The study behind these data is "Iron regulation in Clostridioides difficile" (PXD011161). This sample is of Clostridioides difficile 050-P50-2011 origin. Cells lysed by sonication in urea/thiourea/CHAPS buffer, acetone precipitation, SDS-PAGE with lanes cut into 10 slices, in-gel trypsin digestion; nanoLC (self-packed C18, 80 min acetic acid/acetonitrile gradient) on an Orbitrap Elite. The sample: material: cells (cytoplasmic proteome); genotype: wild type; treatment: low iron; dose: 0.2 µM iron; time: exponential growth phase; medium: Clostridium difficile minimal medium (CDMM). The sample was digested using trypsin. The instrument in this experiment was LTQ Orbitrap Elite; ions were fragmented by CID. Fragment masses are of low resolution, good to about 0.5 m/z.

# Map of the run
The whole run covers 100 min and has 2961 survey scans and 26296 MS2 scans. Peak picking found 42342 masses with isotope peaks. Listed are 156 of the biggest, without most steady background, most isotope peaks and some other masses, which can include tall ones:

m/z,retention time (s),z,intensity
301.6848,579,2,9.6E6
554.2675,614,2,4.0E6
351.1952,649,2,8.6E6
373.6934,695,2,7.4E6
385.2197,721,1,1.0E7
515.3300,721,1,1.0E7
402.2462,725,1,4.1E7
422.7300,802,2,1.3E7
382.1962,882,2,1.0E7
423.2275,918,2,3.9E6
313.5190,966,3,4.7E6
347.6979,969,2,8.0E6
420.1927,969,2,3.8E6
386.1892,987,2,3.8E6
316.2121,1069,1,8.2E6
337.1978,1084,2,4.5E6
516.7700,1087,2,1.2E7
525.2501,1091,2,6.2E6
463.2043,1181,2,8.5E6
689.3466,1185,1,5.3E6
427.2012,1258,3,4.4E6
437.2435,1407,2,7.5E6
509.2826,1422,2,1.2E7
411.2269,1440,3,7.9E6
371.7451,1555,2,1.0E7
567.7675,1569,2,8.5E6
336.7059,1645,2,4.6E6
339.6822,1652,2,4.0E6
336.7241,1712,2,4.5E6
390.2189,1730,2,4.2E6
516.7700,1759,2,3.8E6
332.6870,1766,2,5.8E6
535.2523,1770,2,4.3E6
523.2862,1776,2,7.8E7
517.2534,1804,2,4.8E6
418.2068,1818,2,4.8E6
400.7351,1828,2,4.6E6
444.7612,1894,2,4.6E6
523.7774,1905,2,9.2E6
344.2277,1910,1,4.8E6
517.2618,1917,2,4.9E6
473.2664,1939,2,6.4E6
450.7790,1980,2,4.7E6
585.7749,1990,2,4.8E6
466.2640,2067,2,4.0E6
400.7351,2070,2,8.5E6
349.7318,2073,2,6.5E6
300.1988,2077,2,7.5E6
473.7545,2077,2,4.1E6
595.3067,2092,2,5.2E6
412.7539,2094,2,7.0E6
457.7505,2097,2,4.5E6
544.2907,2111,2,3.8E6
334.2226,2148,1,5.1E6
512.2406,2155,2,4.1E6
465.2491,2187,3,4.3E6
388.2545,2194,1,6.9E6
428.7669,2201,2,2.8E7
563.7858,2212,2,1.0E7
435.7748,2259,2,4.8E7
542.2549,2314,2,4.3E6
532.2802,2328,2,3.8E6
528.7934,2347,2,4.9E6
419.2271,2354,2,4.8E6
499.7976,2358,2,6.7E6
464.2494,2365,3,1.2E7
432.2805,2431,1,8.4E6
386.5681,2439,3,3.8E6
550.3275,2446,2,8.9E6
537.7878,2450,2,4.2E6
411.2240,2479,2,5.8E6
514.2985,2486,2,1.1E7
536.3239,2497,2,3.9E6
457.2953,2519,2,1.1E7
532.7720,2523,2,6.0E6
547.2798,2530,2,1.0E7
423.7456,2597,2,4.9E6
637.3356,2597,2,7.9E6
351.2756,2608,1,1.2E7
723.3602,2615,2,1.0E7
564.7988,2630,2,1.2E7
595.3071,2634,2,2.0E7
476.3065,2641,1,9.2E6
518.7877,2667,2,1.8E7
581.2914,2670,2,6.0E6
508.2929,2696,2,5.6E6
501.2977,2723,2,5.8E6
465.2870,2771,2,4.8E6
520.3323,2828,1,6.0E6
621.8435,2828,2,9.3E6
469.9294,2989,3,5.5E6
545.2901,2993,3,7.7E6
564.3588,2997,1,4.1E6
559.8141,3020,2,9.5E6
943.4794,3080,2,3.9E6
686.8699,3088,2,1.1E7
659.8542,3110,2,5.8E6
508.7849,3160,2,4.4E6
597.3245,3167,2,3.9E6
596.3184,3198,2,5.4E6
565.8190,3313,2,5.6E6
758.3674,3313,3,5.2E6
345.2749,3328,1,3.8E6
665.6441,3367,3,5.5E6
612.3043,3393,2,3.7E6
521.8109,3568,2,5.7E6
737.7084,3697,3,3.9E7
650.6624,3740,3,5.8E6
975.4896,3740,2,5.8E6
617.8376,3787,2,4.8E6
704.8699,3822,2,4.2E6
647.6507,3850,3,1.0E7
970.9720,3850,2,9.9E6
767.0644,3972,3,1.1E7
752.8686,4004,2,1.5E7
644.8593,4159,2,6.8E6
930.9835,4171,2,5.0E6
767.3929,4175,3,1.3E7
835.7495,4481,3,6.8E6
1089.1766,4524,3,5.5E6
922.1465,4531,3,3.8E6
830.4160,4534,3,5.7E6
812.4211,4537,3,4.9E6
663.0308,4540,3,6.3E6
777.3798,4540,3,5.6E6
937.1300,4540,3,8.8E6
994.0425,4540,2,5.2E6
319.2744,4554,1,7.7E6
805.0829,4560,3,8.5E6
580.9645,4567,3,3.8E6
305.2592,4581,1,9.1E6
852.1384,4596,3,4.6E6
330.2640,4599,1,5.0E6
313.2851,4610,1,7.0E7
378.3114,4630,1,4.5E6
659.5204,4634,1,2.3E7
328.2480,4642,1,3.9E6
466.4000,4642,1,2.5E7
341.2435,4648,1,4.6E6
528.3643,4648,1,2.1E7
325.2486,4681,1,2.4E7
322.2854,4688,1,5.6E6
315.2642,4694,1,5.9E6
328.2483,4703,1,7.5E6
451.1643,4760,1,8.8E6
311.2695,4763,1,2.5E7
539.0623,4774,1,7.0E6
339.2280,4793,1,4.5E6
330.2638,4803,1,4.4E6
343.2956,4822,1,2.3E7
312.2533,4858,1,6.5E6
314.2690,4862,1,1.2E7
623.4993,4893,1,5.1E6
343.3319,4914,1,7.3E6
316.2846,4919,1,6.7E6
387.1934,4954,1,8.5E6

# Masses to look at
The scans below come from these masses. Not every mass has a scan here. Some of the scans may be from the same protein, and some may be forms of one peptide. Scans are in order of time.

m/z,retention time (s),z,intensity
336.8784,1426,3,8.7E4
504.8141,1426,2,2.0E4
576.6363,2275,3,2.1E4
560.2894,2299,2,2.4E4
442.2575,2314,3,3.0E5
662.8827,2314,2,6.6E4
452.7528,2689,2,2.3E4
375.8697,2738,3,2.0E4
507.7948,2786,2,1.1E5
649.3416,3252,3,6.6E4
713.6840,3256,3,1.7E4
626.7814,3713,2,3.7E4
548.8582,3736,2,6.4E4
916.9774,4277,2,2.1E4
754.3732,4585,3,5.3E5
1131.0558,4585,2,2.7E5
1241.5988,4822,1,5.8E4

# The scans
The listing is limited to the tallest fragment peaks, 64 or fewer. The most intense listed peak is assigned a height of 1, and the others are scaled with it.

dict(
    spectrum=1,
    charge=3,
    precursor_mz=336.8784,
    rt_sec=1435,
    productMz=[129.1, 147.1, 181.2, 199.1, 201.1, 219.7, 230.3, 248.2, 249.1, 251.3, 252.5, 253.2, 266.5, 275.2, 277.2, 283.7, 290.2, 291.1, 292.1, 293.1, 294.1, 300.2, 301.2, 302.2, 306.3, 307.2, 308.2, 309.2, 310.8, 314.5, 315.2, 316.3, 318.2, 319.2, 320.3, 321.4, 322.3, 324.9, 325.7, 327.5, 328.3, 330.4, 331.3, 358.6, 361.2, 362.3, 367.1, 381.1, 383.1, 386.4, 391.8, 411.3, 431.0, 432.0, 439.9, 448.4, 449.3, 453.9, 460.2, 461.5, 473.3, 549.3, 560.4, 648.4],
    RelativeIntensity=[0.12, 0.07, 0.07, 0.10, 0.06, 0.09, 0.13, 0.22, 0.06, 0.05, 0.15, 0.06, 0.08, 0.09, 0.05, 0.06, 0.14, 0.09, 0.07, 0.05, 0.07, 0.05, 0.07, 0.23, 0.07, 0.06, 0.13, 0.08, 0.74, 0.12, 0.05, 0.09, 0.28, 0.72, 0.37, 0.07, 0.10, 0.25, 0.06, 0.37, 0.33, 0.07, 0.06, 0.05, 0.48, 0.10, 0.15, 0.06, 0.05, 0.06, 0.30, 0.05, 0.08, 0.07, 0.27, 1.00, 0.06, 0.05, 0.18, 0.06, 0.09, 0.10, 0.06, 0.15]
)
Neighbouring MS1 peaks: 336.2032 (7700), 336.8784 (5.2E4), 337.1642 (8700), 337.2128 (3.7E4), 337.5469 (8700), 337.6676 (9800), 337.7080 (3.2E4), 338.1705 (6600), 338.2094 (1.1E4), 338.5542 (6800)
Peak assignments: 147.1 -> y1 +K; 248.2 -> y2 +T; 361.2 -> y3 +I; 460.2 -> y4 +V; 391.8 -> y7++ +HGQ; 448.4 -> y8++ +I; 549.3 -> b5; 275.2 -> b5++; 648.4 -> b6 +V; 324.9 -> b6++; 129.1 -> y1-H2O; 199.1 -> a2; 362.3 -> y3 13C
Interpretation: LIHGQVITK (secure)
Protein: PTS system mannose/fructose/sorbose transporter subunit IIB (sorB_2, A0AAX3H3L5)

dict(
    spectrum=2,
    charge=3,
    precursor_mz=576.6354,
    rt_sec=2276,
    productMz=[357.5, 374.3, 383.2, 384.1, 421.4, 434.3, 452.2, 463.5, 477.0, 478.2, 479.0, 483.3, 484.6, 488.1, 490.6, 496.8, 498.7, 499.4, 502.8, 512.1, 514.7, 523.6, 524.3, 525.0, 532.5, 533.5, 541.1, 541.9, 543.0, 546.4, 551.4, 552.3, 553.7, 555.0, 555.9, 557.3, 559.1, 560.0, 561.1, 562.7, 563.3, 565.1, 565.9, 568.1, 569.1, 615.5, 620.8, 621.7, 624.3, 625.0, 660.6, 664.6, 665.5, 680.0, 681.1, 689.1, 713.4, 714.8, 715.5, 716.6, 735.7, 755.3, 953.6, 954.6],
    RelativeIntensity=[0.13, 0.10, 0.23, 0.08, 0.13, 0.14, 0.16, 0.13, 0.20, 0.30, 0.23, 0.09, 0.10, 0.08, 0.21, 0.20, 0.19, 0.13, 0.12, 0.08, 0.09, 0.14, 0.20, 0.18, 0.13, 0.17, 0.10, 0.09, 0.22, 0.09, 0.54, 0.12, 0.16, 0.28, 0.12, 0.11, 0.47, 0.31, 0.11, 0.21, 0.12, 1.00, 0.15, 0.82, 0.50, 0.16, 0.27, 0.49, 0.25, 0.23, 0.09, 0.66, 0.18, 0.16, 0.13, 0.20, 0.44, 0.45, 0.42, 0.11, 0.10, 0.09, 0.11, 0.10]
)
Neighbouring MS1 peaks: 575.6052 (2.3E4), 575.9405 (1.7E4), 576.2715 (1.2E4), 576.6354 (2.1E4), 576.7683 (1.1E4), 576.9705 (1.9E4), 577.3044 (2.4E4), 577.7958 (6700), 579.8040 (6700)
Peak assignments: 713.4 -> y6; 478.2 -> y8++ +NK; 543.0 -> y9++ +E; 664.6 -> y12++ +SVG; 714.8 -> y13++ +T; 383.2 -> b4-H2O; 620.8 -> y11++ or b12++; 384.1 -> b4-H2O 13C
Interpretation: EGITSVGENKPQELAR (secure)
Protein: Pyridoxal phosphate homeostasis protein (SAMEA1710456_01378, A0AAX3H296)

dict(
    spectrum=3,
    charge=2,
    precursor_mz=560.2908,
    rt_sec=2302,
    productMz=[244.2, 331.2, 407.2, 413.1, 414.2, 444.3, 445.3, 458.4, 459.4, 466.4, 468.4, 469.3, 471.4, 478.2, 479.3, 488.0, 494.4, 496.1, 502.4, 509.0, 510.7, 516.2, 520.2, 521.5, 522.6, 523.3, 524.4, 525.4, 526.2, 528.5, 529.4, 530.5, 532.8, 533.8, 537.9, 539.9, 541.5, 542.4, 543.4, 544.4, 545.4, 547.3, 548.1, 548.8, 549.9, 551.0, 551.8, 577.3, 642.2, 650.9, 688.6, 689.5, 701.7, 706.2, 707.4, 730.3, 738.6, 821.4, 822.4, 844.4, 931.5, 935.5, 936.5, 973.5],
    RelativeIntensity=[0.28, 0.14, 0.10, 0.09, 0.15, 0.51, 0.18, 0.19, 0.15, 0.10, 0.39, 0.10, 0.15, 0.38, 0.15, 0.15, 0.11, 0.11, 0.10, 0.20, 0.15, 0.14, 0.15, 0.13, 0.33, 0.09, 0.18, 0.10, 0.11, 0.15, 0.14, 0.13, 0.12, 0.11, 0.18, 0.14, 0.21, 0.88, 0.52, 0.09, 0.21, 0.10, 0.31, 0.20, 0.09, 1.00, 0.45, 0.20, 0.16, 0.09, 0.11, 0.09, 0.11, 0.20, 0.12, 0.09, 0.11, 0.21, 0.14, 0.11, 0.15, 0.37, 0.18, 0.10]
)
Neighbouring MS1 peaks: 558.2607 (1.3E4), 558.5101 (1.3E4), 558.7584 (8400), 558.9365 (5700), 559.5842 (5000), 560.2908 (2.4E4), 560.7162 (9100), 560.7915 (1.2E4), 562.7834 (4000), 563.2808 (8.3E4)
Peak assignments: 407.2 -> y3 +LM[+15.9949]K; 478.2 -> y4 +A; 577.3 -> y5 +V; 706.2 -> y6 +E; 821.4 -> y7 +D; 935.5 -> y8 +N; 468.4 -> y8++; 414.2 -> b4; 642.2 -> b6 +EV; 973.5 -> b9 +ALM[+15.9949]; 551.0 -> precursor-H2O++; 479.3 -> y4 13C; 822.4 -> y7 13C; 936.5 -> y8 13C
Interpretation: ALNDEVALM[+15.9949]K (secure)
Protein: DNA mismatch repair protein MutS (mutS, Q187T6)

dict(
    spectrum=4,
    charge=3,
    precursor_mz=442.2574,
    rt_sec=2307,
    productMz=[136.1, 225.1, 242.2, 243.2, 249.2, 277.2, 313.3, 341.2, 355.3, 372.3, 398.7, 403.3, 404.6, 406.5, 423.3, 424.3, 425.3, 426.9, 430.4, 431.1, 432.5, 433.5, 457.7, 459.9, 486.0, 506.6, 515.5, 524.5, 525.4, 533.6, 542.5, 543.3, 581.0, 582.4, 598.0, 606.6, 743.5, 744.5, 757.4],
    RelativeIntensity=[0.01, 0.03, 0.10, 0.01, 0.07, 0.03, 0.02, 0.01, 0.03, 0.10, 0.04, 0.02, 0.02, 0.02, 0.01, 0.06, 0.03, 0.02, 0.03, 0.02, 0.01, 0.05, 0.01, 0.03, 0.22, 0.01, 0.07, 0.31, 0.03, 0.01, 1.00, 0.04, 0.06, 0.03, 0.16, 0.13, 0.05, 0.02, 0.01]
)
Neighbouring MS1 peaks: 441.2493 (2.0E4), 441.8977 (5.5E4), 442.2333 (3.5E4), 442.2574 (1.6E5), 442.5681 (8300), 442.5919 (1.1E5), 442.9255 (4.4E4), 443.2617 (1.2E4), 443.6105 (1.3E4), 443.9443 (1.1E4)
Peak assignments: 743.5 -> y7; 372.3 -> y7++; 486.0 -> y10++ +GGI; 542.5 -> y11++ +L; 606.6 -> y12++ +Q; 242.2 -> b2 +IQ; 355.3 -> b3 +L; 582.4 -> b6 +GGI; 225.1 -> b2-NH3; 581.0 -> b12-H2O++; 744.5 -> y7 13C
Interpretation: IQLGGIPNEAGKK (secure)
Protein: PTS system mannose/fructose/sorbose transporter subunit IIB (sorB_2, A0AAX3H3L5)

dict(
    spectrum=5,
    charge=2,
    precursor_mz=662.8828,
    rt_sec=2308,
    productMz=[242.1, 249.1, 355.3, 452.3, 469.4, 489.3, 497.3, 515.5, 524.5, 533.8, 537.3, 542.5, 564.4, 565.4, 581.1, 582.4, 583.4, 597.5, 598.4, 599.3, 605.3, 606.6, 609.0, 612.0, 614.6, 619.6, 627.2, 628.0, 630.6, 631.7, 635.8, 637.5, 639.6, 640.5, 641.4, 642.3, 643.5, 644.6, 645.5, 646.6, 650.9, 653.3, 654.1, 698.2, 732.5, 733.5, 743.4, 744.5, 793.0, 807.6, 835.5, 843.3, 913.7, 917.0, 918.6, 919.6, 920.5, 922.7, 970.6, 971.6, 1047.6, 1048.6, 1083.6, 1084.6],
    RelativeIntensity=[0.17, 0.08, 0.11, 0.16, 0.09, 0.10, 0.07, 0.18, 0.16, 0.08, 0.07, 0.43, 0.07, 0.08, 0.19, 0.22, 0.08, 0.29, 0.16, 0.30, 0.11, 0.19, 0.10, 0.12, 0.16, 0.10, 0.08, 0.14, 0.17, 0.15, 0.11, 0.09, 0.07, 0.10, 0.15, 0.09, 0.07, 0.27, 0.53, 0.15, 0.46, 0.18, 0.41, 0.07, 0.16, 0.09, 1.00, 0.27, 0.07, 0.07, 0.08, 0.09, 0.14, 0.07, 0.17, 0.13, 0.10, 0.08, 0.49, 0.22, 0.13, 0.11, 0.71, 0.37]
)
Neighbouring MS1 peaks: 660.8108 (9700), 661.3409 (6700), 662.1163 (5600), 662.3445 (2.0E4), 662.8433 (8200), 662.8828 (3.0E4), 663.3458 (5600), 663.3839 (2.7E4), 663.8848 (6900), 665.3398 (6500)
Same neutral mass as scan 4, at another charge and at about the same time. Recurring here: that scan's b2, b3, b6, y7, y11++ and y12++.
Peak assignments: 743.4 -> y7; 970.6 -> y10 +GGI; 1083.6 -> y11 +L; 542.5 -> y11++; 606.6 -> y12++ +Q; 242.1 -> b2 +IQ; 355.3 -> b3 +L; 469.4 -> b5 +GG; 582.4 -> b6 +I; 452.3 -> b5-NH3; 564.4 -> b6-H2O; 565.4 -> b6-NH3; 654.1 -> precursor-H2O++; 583.4 -> b6 13C; 744.5 -> y7 13C; 971.6 -> y10 13C; 1084.6 -> y11 13C
Interpretation: IQLGGIPNEAGKK (secure)
Protein: PTS system mannose/fructose/sorbose transporter subunit IIB (sorB_2, A0AAX3H3L5)

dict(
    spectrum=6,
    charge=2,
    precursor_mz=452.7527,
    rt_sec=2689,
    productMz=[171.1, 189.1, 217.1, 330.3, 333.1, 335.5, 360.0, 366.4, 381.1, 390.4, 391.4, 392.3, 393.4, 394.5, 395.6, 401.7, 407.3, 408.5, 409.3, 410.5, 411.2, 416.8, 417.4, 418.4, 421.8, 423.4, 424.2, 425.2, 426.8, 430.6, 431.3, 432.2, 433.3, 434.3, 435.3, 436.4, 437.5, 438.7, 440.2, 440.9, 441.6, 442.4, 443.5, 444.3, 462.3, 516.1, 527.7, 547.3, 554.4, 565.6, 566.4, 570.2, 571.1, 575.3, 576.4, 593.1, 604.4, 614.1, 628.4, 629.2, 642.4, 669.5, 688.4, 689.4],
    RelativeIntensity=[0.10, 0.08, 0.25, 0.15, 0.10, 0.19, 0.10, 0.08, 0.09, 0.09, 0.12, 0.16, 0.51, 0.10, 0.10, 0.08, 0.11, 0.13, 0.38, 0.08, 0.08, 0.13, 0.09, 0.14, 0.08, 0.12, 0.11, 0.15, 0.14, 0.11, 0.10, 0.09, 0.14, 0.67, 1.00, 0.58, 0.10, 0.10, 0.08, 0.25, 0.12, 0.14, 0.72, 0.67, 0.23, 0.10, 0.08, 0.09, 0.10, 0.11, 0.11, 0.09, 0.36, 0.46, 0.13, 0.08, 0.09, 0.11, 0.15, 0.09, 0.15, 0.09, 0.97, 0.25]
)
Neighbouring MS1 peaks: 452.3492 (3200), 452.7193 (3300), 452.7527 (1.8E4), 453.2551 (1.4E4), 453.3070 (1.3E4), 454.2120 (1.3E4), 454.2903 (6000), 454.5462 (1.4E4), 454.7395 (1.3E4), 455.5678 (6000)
Peak assignments: 462.3 -> y4; 575.3 -> y5 +L; 688.4 -> y6 +L; 217.1 -> b2 +TD; 425.2 -> b4-H2O; 189.1 -> a2; 443.5 -> precursor-H2O++; 576.4 -> y5 13C; 689.4 -> y6 13C
Interpretation: TDLLESVK (probable)
Protein: L-threonine dehydratase catabolic TdcB (tdcB, A0AAX3GX53)

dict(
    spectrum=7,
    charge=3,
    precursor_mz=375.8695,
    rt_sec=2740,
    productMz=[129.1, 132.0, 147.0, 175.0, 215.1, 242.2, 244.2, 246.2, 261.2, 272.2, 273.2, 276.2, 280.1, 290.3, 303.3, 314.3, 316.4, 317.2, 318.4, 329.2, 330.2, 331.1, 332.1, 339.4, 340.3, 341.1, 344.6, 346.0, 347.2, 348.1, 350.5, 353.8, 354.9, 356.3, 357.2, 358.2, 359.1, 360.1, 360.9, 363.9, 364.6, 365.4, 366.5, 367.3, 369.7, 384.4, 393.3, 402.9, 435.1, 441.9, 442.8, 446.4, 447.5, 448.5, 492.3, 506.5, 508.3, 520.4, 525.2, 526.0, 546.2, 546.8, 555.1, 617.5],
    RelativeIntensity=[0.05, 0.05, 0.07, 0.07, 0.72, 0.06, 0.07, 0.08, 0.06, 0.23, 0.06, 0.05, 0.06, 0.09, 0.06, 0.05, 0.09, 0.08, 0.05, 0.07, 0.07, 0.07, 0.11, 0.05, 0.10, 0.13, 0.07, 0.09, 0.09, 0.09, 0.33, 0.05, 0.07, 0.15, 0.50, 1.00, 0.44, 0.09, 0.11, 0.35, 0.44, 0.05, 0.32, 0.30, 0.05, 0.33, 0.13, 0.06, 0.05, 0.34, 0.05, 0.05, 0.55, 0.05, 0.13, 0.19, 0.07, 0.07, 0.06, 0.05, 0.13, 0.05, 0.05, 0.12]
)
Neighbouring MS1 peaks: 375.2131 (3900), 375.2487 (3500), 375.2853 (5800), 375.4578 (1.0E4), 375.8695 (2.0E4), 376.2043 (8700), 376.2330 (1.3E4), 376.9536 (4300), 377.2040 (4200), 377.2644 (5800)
Peak assignments: 147.0 -> y1 +K; 246.2 -> y2 +V; 393.3 -> y3 +F; 492.3 -> y4 +V; 384.4 -> y6++ +FK; 441.9 -> y7++ +D; 506.5 -> y8++ +E; 244.2 -> b2 +NE; 341.1 -> b3-H2O
Interpretation: NEDFKVFVK (secure)
Protein: Elongation factor Ts (tsf, Q185S9)

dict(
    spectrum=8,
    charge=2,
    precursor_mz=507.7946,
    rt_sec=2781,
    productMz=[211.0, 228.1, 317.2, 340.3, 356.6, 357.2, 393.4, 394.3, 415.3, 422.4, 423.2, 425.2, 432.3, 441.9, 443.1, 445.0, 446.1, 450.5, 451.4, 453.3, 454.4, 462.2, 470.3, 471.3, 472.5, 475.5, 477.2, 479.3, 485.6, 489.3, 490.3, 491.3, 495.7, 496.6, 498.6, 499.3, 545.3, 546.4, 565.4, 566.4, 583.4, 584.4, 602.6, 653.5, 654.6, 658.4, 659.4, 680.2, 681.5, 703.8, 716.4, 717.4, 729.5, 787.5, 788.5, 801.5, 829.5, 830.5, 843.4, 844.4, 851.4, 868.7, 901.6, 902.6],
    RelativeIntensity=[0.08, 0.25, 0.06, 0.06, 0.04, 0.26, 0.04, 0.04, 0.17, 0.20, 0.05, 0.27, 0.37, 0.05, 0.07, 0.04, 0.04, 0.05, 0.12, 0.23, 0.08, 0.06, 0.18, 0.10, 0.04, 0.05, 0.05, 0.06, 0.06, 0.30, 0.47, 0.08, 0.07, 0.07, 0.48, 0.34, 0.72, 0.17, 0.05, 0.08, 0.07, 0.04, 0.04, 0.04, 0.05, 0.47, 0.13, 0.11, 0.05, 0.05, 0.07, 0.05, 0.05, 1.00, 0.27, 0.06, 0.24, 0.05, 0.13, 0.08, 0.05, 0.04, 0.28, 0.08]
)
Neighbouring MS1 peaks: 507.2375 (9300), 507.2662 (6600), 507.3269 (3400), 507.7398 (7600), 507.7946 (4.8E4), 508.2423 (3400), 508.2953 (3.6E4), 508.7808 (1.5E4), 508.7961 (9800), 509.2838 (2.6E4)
Peak assignments: 317.2 -> y3 +VAK; 432.3 -> y4 +D; 545.3 -> y5 +I; 658.4 -> y6 +L; 787.5 -> y7 +E; 394.3 -> y7++; 901.6 -> y8 +N; 451.4 -> y8++; 228.1 -> b2 +IN; 357.2 -> b3 +E; 470.3 -> b4 +L; 583.4 -> b5 +I; 211.0 -> b2-NH3; 340.3 -> b3-NH3; 453.3 -> b4-NH3; 565.4 -> b5-H2O; 566.4 -> b5-NH3; 851.4 -> b8-NH3; 498.6 -> precursor-H2O++; 454.4 -> b4-NH3 13C; 546.4 -> y5 13C; 659.4 -> y6 13C; 788.5 -> y7 13C; 902.6 -> y8 13C
Interpretation: INELIDVAK (secure)
Protein: Radical SAM protein (NCTC13307_00420, A0A346UMT8)

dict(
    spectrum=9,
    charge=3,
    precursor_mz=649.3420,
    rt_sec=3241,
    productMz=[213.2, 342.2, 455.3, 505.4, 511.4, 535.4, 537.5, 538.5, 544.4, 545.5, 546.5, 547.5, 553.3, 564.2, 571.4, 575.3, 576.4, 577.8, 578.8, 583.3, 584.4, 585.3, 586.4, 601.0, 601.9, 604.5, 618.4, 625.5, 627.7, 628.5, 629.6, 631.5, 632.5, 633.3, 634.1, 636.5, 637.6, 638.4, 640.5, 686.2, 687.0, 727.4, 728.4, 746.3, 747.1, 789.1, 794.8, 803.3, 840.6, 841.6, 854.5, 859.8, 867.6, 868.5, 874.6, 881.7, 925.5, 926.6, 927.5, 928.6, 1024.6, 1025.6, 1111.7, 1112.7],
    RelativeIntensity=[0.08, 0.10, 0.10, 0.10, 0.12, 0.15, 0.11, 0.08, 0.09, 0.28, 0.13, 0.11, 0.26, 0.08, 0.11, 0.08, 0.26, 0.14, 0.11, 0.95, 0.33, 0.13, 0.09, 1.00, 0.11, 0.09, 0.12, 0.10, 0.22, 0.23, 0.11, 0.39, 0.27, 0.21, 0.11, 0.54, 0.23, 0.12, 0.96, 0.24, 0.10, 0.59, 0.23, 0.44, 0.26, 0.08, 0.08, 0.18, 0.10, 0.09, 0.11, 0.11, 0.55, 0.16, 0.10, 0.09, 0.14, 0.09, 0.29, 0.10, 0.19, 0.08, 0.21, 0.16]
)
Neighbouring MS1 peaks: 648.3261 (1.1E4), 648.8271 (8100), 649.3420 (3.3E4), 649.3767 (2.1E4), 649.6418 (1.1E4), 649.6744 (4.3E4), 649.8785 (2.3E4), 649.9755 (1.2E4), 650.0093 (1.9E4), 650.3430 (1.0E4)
Peak assignments: 505.4 -> y4; 576.4 -> y5 +A; 874.6 -> y8 +QVA; 511.4 -> y9++ +M[+15.9949]; 803.3 -> y15++; 867.6 -> y16++ +E; 213.2 -> b2 +VL; 342.2 -> b3 +E; 455.3 -> b4 +L; 640.5 -> b6 +GK; 854.5 -> b8 +DV; 925.5 -> b9 +A; 601.0 -> b11++ +M[+15.9949]Q; 686.2 -> b13++ +VA; 746.3 -> y7 or y14++; 926.6 -> b9 13C
Interpretation: VLELGKDVAM[+15.9949]QVAAM[+15.9949]NPK (secure)
Protein: Elongation factor Ts (tsf, Q185S9)

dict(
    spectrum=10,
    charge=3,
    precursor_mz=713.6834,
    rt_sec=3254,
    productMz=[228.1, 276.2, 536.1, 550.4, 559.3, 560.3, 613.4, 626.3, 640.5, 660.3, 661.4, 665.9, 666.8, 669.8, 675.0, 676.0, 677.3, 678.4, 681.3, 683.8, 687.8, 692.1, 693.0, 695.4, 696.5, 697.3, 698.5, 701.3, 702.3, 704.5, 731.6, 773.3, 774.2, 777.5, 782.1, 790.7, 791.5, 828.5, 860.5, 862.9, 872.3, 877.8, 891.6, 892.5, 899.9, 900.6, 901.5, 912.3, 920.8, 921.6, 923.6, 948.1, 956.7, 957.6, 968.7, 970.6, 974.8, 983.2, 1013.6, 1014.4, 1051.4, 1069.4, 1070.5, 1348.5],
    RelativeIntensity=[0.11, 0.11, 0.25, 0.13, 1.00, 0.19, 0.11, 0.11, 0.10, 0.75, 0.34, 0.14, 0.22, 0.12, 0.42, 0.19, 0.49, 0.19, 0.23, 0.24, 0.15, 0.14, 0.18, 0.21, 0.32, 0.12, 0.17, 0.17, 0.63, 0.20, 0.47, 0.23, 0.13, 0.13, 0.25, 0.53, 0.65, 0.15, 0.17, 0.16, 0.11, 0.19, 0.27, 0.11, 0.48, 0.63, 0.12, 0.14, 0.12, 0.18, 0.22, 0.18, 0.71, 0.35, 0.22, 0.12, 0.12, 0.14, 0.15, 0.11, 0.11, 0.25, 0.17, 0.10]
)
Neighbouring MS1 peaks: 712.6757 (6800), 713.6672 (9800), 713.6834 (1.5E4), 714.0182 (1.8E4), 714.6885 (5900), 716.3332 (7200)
Peak assignments: 677.3 -> y5; 790.7 -> y6 +I; 777.5 -> y12++; 899.9 -> y15++ +GST; 956.7 -> y16++ +I; 1013.6 -> y17++ +N; 228.1 -> b2 +IN; 675.0 -> b12++; 731.6 -> b13++ +I; 983.2 -> b17++; 660.3 -> y5-NH3; 773.3 -> y6-NH3; 661.4 -> y5-NH3 13C; 678.4 -> y5 13C; 774.2 -> y6-NH3 13C
Interpretation: INIGSTFKDDEEINM[+15.9949]QIR (probable)
Protein: Cell shape-determining protein MreB (mreB, A0A031WGH9)

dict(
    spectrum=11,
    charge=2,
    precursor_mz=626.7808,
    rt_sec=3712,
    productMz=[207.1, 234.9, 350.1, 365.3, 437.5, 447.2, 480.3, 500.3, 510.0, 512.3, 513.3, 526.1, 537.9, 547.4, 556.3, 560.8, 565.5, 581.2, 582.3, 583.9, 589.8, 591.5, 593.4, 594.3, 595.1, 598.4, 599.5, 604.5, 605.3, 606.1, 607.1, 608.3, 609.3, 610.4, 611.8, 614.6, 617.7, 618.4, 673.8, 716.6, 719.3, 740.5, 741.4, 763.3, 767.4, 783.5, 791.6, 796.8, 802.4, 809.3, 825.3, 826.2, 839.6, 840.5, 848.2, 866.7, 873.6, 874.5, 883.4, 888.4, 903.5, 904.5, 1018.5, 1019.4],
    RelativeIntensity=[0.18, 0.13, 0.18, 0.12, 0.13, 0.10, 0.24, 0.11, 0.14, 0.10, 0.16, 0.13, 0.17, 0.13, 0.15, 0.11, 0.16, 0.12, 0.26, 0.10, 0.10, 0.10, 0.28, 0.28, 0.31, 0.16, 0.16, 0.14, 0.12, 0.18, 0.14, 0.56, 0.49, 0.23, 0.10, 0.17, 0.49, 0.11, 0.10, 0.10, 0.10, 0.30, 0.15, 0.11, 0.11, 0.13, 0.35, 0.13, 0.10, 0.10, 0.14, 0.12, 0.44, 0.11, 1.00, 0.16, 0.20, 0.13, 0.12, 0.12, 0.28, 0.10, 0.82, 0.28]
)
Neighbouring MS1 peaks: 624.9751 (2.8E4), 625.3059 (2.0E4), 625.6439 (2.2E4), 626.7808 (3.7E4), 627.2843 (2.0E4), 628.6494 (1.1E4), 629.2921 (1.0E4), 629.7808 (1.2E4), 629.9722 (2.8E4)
Peak assignments: 365.3 -> y3 +FAK; 480.3 -> y4 +D; 593.4 -> y5 +L; 740.5 -> y6 +M[+15.9949]; 903.5 -> y7 +Y; 1018.5 -> y8 +D; 510.0 -> y8++; 350.1 -> b3 +SFD; 513.3 -> b4 +Y; 888.4 -> b7 +M[+15.9949]LD; 207.1 -> a2; 617.7 -> precursor-H2O++; 741.4 -> y6 13C; 904.5 -> y7 13C; 1019.4 -> y8 13C
Interpretation: SFDYM[+15.9949]LDFAK (secure)
Protein: Radical SAM protein (NCTC13307_00420, A0A346UMT8)

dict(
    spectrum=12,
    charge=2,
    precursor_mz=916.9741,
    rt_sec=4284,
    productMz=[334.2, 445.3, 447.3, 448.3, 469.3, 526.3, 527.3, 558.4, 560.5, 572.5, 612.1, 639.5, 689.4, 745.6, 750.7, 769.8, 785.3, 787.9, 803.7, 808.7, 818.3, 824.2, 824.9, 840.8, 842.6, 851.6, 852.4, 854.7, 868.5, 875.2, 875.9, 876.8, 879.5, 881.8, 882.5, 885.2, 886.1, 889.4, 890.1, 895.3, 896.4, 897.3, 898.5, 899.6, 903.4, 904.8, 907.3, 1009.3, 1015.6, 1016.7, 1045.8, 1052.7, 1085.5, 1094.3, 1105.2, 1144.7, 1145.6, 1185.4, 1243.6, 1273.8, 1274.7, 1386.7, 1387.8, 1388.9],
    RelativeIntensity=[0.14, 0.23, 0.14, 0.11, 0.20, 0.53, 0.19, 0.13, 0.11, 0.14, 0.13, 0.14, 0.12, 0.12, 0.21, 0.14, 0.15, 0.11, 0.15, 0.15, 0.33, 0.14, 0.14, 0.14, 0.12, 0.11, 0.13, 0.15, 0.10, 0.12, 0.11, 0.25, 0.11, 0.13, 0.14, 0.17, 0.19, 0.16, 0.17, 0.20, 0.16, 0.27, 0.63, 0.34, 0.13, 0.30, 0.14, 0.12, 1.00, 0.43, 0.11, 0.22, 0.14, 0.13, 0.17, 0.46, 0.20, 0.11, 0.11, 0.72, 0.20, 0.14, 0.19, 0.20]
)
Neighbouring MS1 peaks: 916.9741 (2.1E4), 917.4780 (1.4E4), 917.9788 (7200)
Peak assignments: 445.3 -> y5; 558.4 -> y6 +I; 1015.6 -> y11; 1144.7 -> y12 +E; 1273.8 -> y13 +E; 1386.7 -> y14 +I; 750.7 -> y15++ +L; 824.2 -> y16++ +F; 334.2 -> b3 +DAF; 447.3 -> b4 +L; 560.5 -> b5 +I; 689.4 -> b6 +E; 818.3 -> b7 +E; 1388.9 -> b13; 1016.7 -> y11 13C; 1145.6 -> y12 13C; 1274.7 -> y13 13C
Interpretation: DAFLIEEPM[+15.9949]AAAIGAGLK (probable)
Protein: Cell shape-determining protein MreB (mreB, A0A031WGH9)

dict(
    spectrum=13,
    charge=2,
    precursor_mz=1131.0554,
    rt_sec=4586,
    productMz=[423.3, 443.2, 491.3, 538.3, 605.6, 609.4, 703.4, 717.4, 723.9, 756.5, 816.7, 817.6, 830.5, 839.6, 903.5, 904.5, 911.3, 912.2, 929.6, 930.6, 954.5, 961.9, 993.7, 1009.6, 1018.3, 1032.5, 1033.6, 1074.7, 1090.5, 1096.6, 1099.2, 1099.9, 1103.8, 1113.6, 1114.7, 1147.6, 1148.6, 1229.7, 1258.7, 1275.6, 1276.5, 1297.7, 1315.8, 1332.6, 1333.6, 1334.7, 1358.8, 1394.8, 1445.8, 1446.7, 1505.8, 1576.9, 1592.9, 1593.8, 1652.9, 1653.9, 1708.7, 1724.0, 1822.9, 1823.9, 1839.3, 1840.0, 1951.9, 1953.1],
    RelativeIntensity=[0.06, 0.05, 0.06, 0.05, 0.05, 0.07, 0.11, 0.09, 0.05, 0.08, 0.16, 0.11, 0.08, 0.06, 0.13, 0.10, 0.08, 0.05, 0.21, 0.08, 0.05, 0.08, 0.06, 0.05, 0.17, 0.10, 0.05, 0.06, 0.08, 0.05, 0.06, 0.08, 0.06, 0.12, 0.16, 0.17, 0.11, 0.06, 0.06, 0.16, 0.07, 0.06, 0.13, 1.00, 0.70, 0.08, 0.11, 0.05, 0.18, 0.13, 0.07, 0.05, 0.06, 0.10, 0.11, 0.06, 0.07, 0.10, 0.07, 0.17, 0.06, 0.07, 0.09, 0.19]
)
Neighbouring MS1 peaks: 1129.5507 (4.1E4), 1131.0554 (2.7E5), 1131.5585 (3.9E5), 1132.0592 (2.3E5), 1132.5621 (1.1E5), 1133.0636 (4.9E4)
Peak assignments: 423.3 -> y3 +IYK; 538.3 -> y4 +D; 609.4 -> y5 +A; 756.5 -> y6 +M[+15.9949]; 903.5 -> y7 +F; 1032.5 -> y8 +E; 1147.6 -> y9 +D; 1275.6 -> y10 +Q; 1332.6 -> y11 +G; 1445.8 -> y12 +L; 1592.9 -> y13 +F; 1822.9 -> y15 +DD; 1018.3 -> y17++ +IV; 1074.7 -> y18++ +I; 816.7 -> b7; 929.6 -> b8 +L; 1114.7 -> b10 +GQ; 1229.7 -> b11 +D; 1358.8 -> b12 +E; 1505.8 -> b13 +F; 1652.9 -> b14 +M[+15.9949]; 1724.0 -> b15 +A; 1951.9 -> b17 +DI; 1258.7 -> y10-NH3; 1096.6 -> b10-H2O; 930.6 -> b8 13C; 1033.6 -> y8 13C; 1148.6 -> y9 13C; 1276.5 -> y10 13C; 1333.6 -> y11 13C; 1446.7 -> y12 13C; 1653.9 -> b14 13C
Interpretation: IIIVDDFLGQDEFM[+15.9949]ADIYK (secure)
Protein: PTS system mannose/fructose/sorbose transporter subunit IIB (sorB_2, A0AAX3H3L5)

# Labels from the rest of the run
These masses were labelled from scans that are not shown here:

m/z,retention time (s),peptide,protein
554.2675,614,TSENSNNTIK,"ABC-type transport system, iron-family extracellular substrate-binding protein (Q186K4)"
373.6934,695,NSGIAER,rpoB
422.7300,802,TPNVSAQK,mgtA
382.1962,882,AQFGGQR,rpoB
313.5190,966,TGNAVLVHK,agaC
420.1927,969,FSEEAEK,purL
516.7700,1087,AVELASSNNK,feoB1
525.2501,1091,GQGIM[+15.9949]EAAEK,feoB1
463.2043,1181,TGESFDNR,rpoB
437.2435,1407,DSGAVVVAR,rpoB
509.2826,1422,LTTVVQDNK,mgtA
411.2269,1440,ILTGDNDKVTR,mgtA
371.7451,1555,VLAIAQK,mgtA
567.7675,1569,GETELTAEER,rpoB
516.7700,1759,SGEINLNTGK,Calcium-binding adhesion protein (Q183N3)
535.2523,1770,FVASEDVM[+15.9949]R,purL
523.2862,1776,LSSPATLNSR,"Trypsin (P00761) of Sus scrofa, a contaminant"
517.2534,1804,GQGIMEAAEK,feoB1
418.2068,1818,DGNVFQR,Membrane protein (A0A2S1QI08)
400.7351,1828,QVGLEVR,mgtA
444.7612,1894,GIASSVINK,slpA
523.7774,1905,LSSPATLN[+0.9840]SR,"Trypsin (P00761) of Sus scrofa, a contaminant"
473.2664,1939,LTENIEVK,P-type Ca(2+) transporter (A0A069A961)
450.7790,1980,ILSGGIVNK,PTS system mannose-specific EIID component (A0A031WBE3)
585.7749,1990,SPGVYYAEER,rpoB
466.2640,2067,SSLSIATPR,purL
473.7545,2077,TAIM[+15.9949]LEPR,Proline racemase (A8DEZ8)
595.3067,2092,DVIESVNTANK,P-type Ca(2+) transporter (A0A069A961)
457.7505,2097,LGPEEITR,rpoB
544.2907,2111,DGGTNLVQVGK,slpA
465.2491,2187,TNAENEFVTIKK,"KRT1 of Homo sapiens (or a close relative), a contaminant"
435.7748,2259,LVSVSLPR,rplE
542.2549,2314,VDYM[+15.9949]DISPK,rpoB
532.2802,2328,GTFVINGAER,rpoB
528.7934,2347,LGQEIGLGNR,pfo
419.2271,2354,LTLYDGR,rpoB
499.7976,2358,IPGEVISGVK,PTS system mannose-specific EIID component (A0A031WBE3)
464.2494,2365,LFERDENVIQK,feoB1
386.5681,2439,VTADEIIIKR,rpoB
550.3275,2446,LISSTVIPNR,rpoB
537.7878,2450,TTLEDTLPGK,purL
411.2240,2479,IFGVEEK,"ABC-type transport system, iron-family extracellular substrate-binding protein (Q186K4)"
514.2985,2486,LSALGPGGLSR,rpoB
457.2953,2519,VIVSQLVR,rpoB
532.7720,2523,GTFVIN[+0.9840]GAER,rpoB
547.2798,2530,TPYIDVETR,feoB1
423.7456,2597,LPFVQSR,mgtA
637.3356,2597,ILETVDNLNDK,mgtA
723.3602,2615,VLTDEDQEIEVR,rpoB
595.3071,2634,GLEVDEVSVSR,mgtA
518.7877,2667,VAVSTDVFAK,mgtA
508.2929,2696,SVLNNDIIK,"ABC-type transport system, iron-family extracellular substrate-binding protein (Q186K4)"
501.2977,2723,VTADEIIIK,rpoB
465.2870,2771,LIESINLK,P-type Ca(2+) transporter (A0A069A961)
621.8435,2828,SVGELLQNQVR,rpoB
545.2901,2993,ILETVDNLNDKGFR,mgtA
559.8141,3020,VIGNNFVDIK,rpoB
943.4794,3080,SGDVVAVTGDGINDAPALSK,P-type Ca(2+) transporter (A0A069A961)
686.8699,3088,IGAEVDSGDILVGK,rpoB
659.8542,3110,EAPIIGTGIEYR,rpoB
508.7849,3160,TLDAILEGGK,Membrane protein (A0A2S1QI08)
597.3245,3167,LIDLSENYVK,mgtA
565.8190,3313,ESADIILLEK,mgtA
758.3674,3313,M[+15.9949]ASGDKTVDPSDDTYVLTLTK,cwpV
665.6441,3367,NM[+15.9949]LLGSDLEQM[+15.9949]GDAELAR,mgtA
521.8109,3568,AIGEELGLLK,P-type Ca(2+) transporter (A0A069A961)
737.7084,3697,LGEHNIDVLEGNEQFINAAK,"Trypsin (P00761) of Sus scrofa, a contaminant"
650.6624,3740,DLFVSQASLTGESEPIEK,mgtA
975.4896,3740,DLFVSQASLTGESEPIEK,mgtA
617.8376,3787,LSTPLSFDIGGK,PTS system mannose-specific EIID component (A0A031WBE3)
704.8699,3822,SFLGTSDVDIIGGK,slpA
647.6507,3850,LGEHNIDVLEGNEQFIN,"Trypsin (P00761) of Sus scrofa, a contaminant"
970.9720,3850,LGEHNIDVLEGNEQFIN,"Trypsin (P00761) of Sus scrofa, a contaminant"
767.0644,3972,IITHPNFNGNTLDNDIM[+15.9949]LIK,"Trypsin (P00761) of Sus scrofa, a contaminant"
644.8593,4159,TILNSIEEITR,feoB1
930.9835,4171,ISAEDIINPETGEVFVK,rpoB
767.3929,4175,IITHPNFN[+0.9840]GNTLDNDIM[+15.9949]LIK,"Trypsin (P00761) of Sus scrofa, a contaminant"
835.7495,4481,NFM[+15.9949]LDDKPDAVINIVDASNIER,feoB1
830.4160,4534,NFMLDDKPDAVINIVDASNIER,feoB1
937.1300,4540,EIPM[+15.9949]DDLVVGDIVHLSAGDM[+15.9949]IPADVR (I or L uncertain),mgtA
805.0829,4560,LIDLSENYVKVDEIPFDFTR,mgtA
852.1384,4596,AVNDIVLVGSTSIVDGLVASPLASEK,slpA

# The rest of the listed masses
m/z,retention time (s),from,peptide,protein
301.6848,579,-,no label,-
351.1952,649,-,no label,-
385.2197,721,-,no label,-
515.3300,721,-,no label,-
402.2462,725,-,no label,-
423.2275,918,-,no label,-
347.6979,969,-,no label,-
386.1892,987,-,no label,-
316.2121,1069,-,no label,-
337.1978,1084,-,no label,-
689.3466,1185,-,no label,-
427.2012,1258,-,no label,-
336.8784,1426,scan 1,LIHGQVITK,PTS system mannose/fructose/sorbose transporter subunit IIB (A0AAX3H3L5)
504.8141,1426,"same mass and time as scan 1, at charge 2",LIHGQVITK,PTS system mannose/fructose/sorbose transporter subunit IIB (A0AAX3H3L5)
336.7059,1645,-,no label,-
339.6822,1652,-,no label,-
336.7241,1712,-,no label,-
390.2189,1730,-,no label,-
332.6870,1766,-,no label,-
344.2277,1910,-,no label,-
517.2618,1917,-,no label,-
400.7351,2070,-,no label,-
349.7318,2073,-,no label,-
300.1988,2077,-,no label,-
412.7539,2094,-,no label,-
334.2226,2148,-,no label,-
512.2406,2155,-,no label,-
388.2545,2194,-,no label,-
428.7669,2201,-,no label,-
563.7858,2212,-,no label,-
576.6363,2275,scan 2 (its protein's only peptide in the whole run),EGITSVGENKPQELAR,Pyridoxal phosphate homeostasis protein (A0AAX3H296) (rests on one peptide)
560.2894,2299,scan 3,ALNDEVALM[+15.9949]K,mutS
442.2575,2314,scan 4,IQLGGIPNEAGKK,PTS system mannose/fructose/sorbose transporter subunit IIB (A0AAX3H3L5)
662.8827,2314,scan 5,IQLGGIPNEAGKK,PTS system mannose/fructose/sorbose transporter subunit IIB (A0AAX3H3L5)
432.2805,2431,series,"probably a PEG-type polymer or detergent, one of a series 44.026 Da apart in neutral mass",-
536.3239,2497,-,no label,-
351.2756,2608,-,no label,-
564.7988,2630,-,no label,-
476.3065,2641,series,"probably a PEG-type polymer or detergent, one of a series 44.026 Da apart in neutral mass",-
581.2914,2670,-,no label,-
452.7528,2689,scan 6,TDLLESVK,tdcB
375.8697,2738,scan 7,NEDFKVFVK,tsf
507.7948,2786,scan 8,INELIDVAK,Radical SAM protein (A0A346UMT8)
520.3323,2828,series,"probably a PEG-type polymer or detergent, one of a series 44.026 Da apart in neutral mass",-
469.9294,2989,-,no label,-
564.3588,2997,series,"probably a PEG-type polymer or detergent, one of a series 44.026 Da apart in neutral mass",-
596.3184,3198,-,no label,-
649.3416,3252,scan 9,VLELGKDVAM[+15.9949]QVAAM[+15.9949]NPK,tsf
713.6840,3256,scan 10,INIGSTFKDDEEINM[+15.9949]QIR,mreB
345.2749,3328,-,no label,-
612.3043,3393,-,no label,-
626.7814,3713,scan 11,SFDYM[+15.9949]LDFAK,Radical SAM protein (A0A346UMT8)
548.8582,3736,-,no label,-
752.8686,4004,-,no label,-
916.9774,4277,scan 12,DAFLIEEPM[+15.9949]AAAIGAGLK,mreB
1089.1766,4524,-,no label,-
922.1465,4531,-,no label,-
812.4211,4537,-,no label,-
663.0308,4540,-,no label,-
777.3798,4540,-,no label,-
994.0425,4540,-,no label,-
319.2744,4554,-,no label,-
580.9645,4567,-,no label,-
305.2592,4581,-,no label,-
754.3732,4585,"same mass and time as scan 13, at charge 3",IIIVDDFLGQDEFM[+15.9949]ADIYK,PTS system mannose/fructose/sorbose transporter subunit IIB (A0AAX3H3L5)
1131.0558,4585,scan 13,IIIVDDFLGQDEFM[+15.9949]ADIYK,PTS system mannose/fructose/sorbose transporter subunit IIB (A0AAX3H3L5)
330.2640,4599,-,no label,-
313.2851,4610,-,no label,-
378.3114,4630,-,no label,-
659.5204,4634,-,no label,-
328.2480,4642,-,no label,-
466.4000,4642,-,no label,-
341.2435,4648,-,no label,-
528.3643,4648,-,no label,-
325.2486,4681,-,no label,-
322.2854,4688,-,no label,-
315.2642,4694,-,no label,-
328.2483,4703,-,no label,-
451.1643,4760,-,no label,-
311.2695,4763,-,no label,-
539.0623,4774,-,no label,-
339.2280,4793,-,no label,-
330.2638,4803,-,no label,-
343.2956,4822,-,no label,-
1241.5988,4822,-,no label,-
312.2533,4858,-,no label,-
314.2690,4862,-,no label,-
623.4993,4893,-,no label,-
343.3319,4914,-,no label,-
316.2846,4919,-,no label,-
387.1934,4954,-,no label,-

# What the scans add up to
- Scans 1, 4, 5 and 13: 3 peptides of PTS system mannose/fructose/sorbose transporter subunit IIB (sorB_2, A0AAX3H3L5). These scans cover residues 13-21, 31-49 and 103-115 of its 162 residues.
- Scans 7 and 9: 2 peptides of Elongation factor Ts (tsf, Q185S9). These scans cover residues 88-96 and 178-195 of its 303 residues.
- Scans 8 and 11: 2 peptides of Radical SAM protein (NCTC13307_00420, A0A346UMT8). These scans cover residues 78-86 and 147-156 of its 198 residues.
- Scans 10 and 12: 2 peptides of Cell shape-determining protein MreB (mreB, A0A031WGH9). These scans cover residues 141-158 and 224-241 of its 353 residues.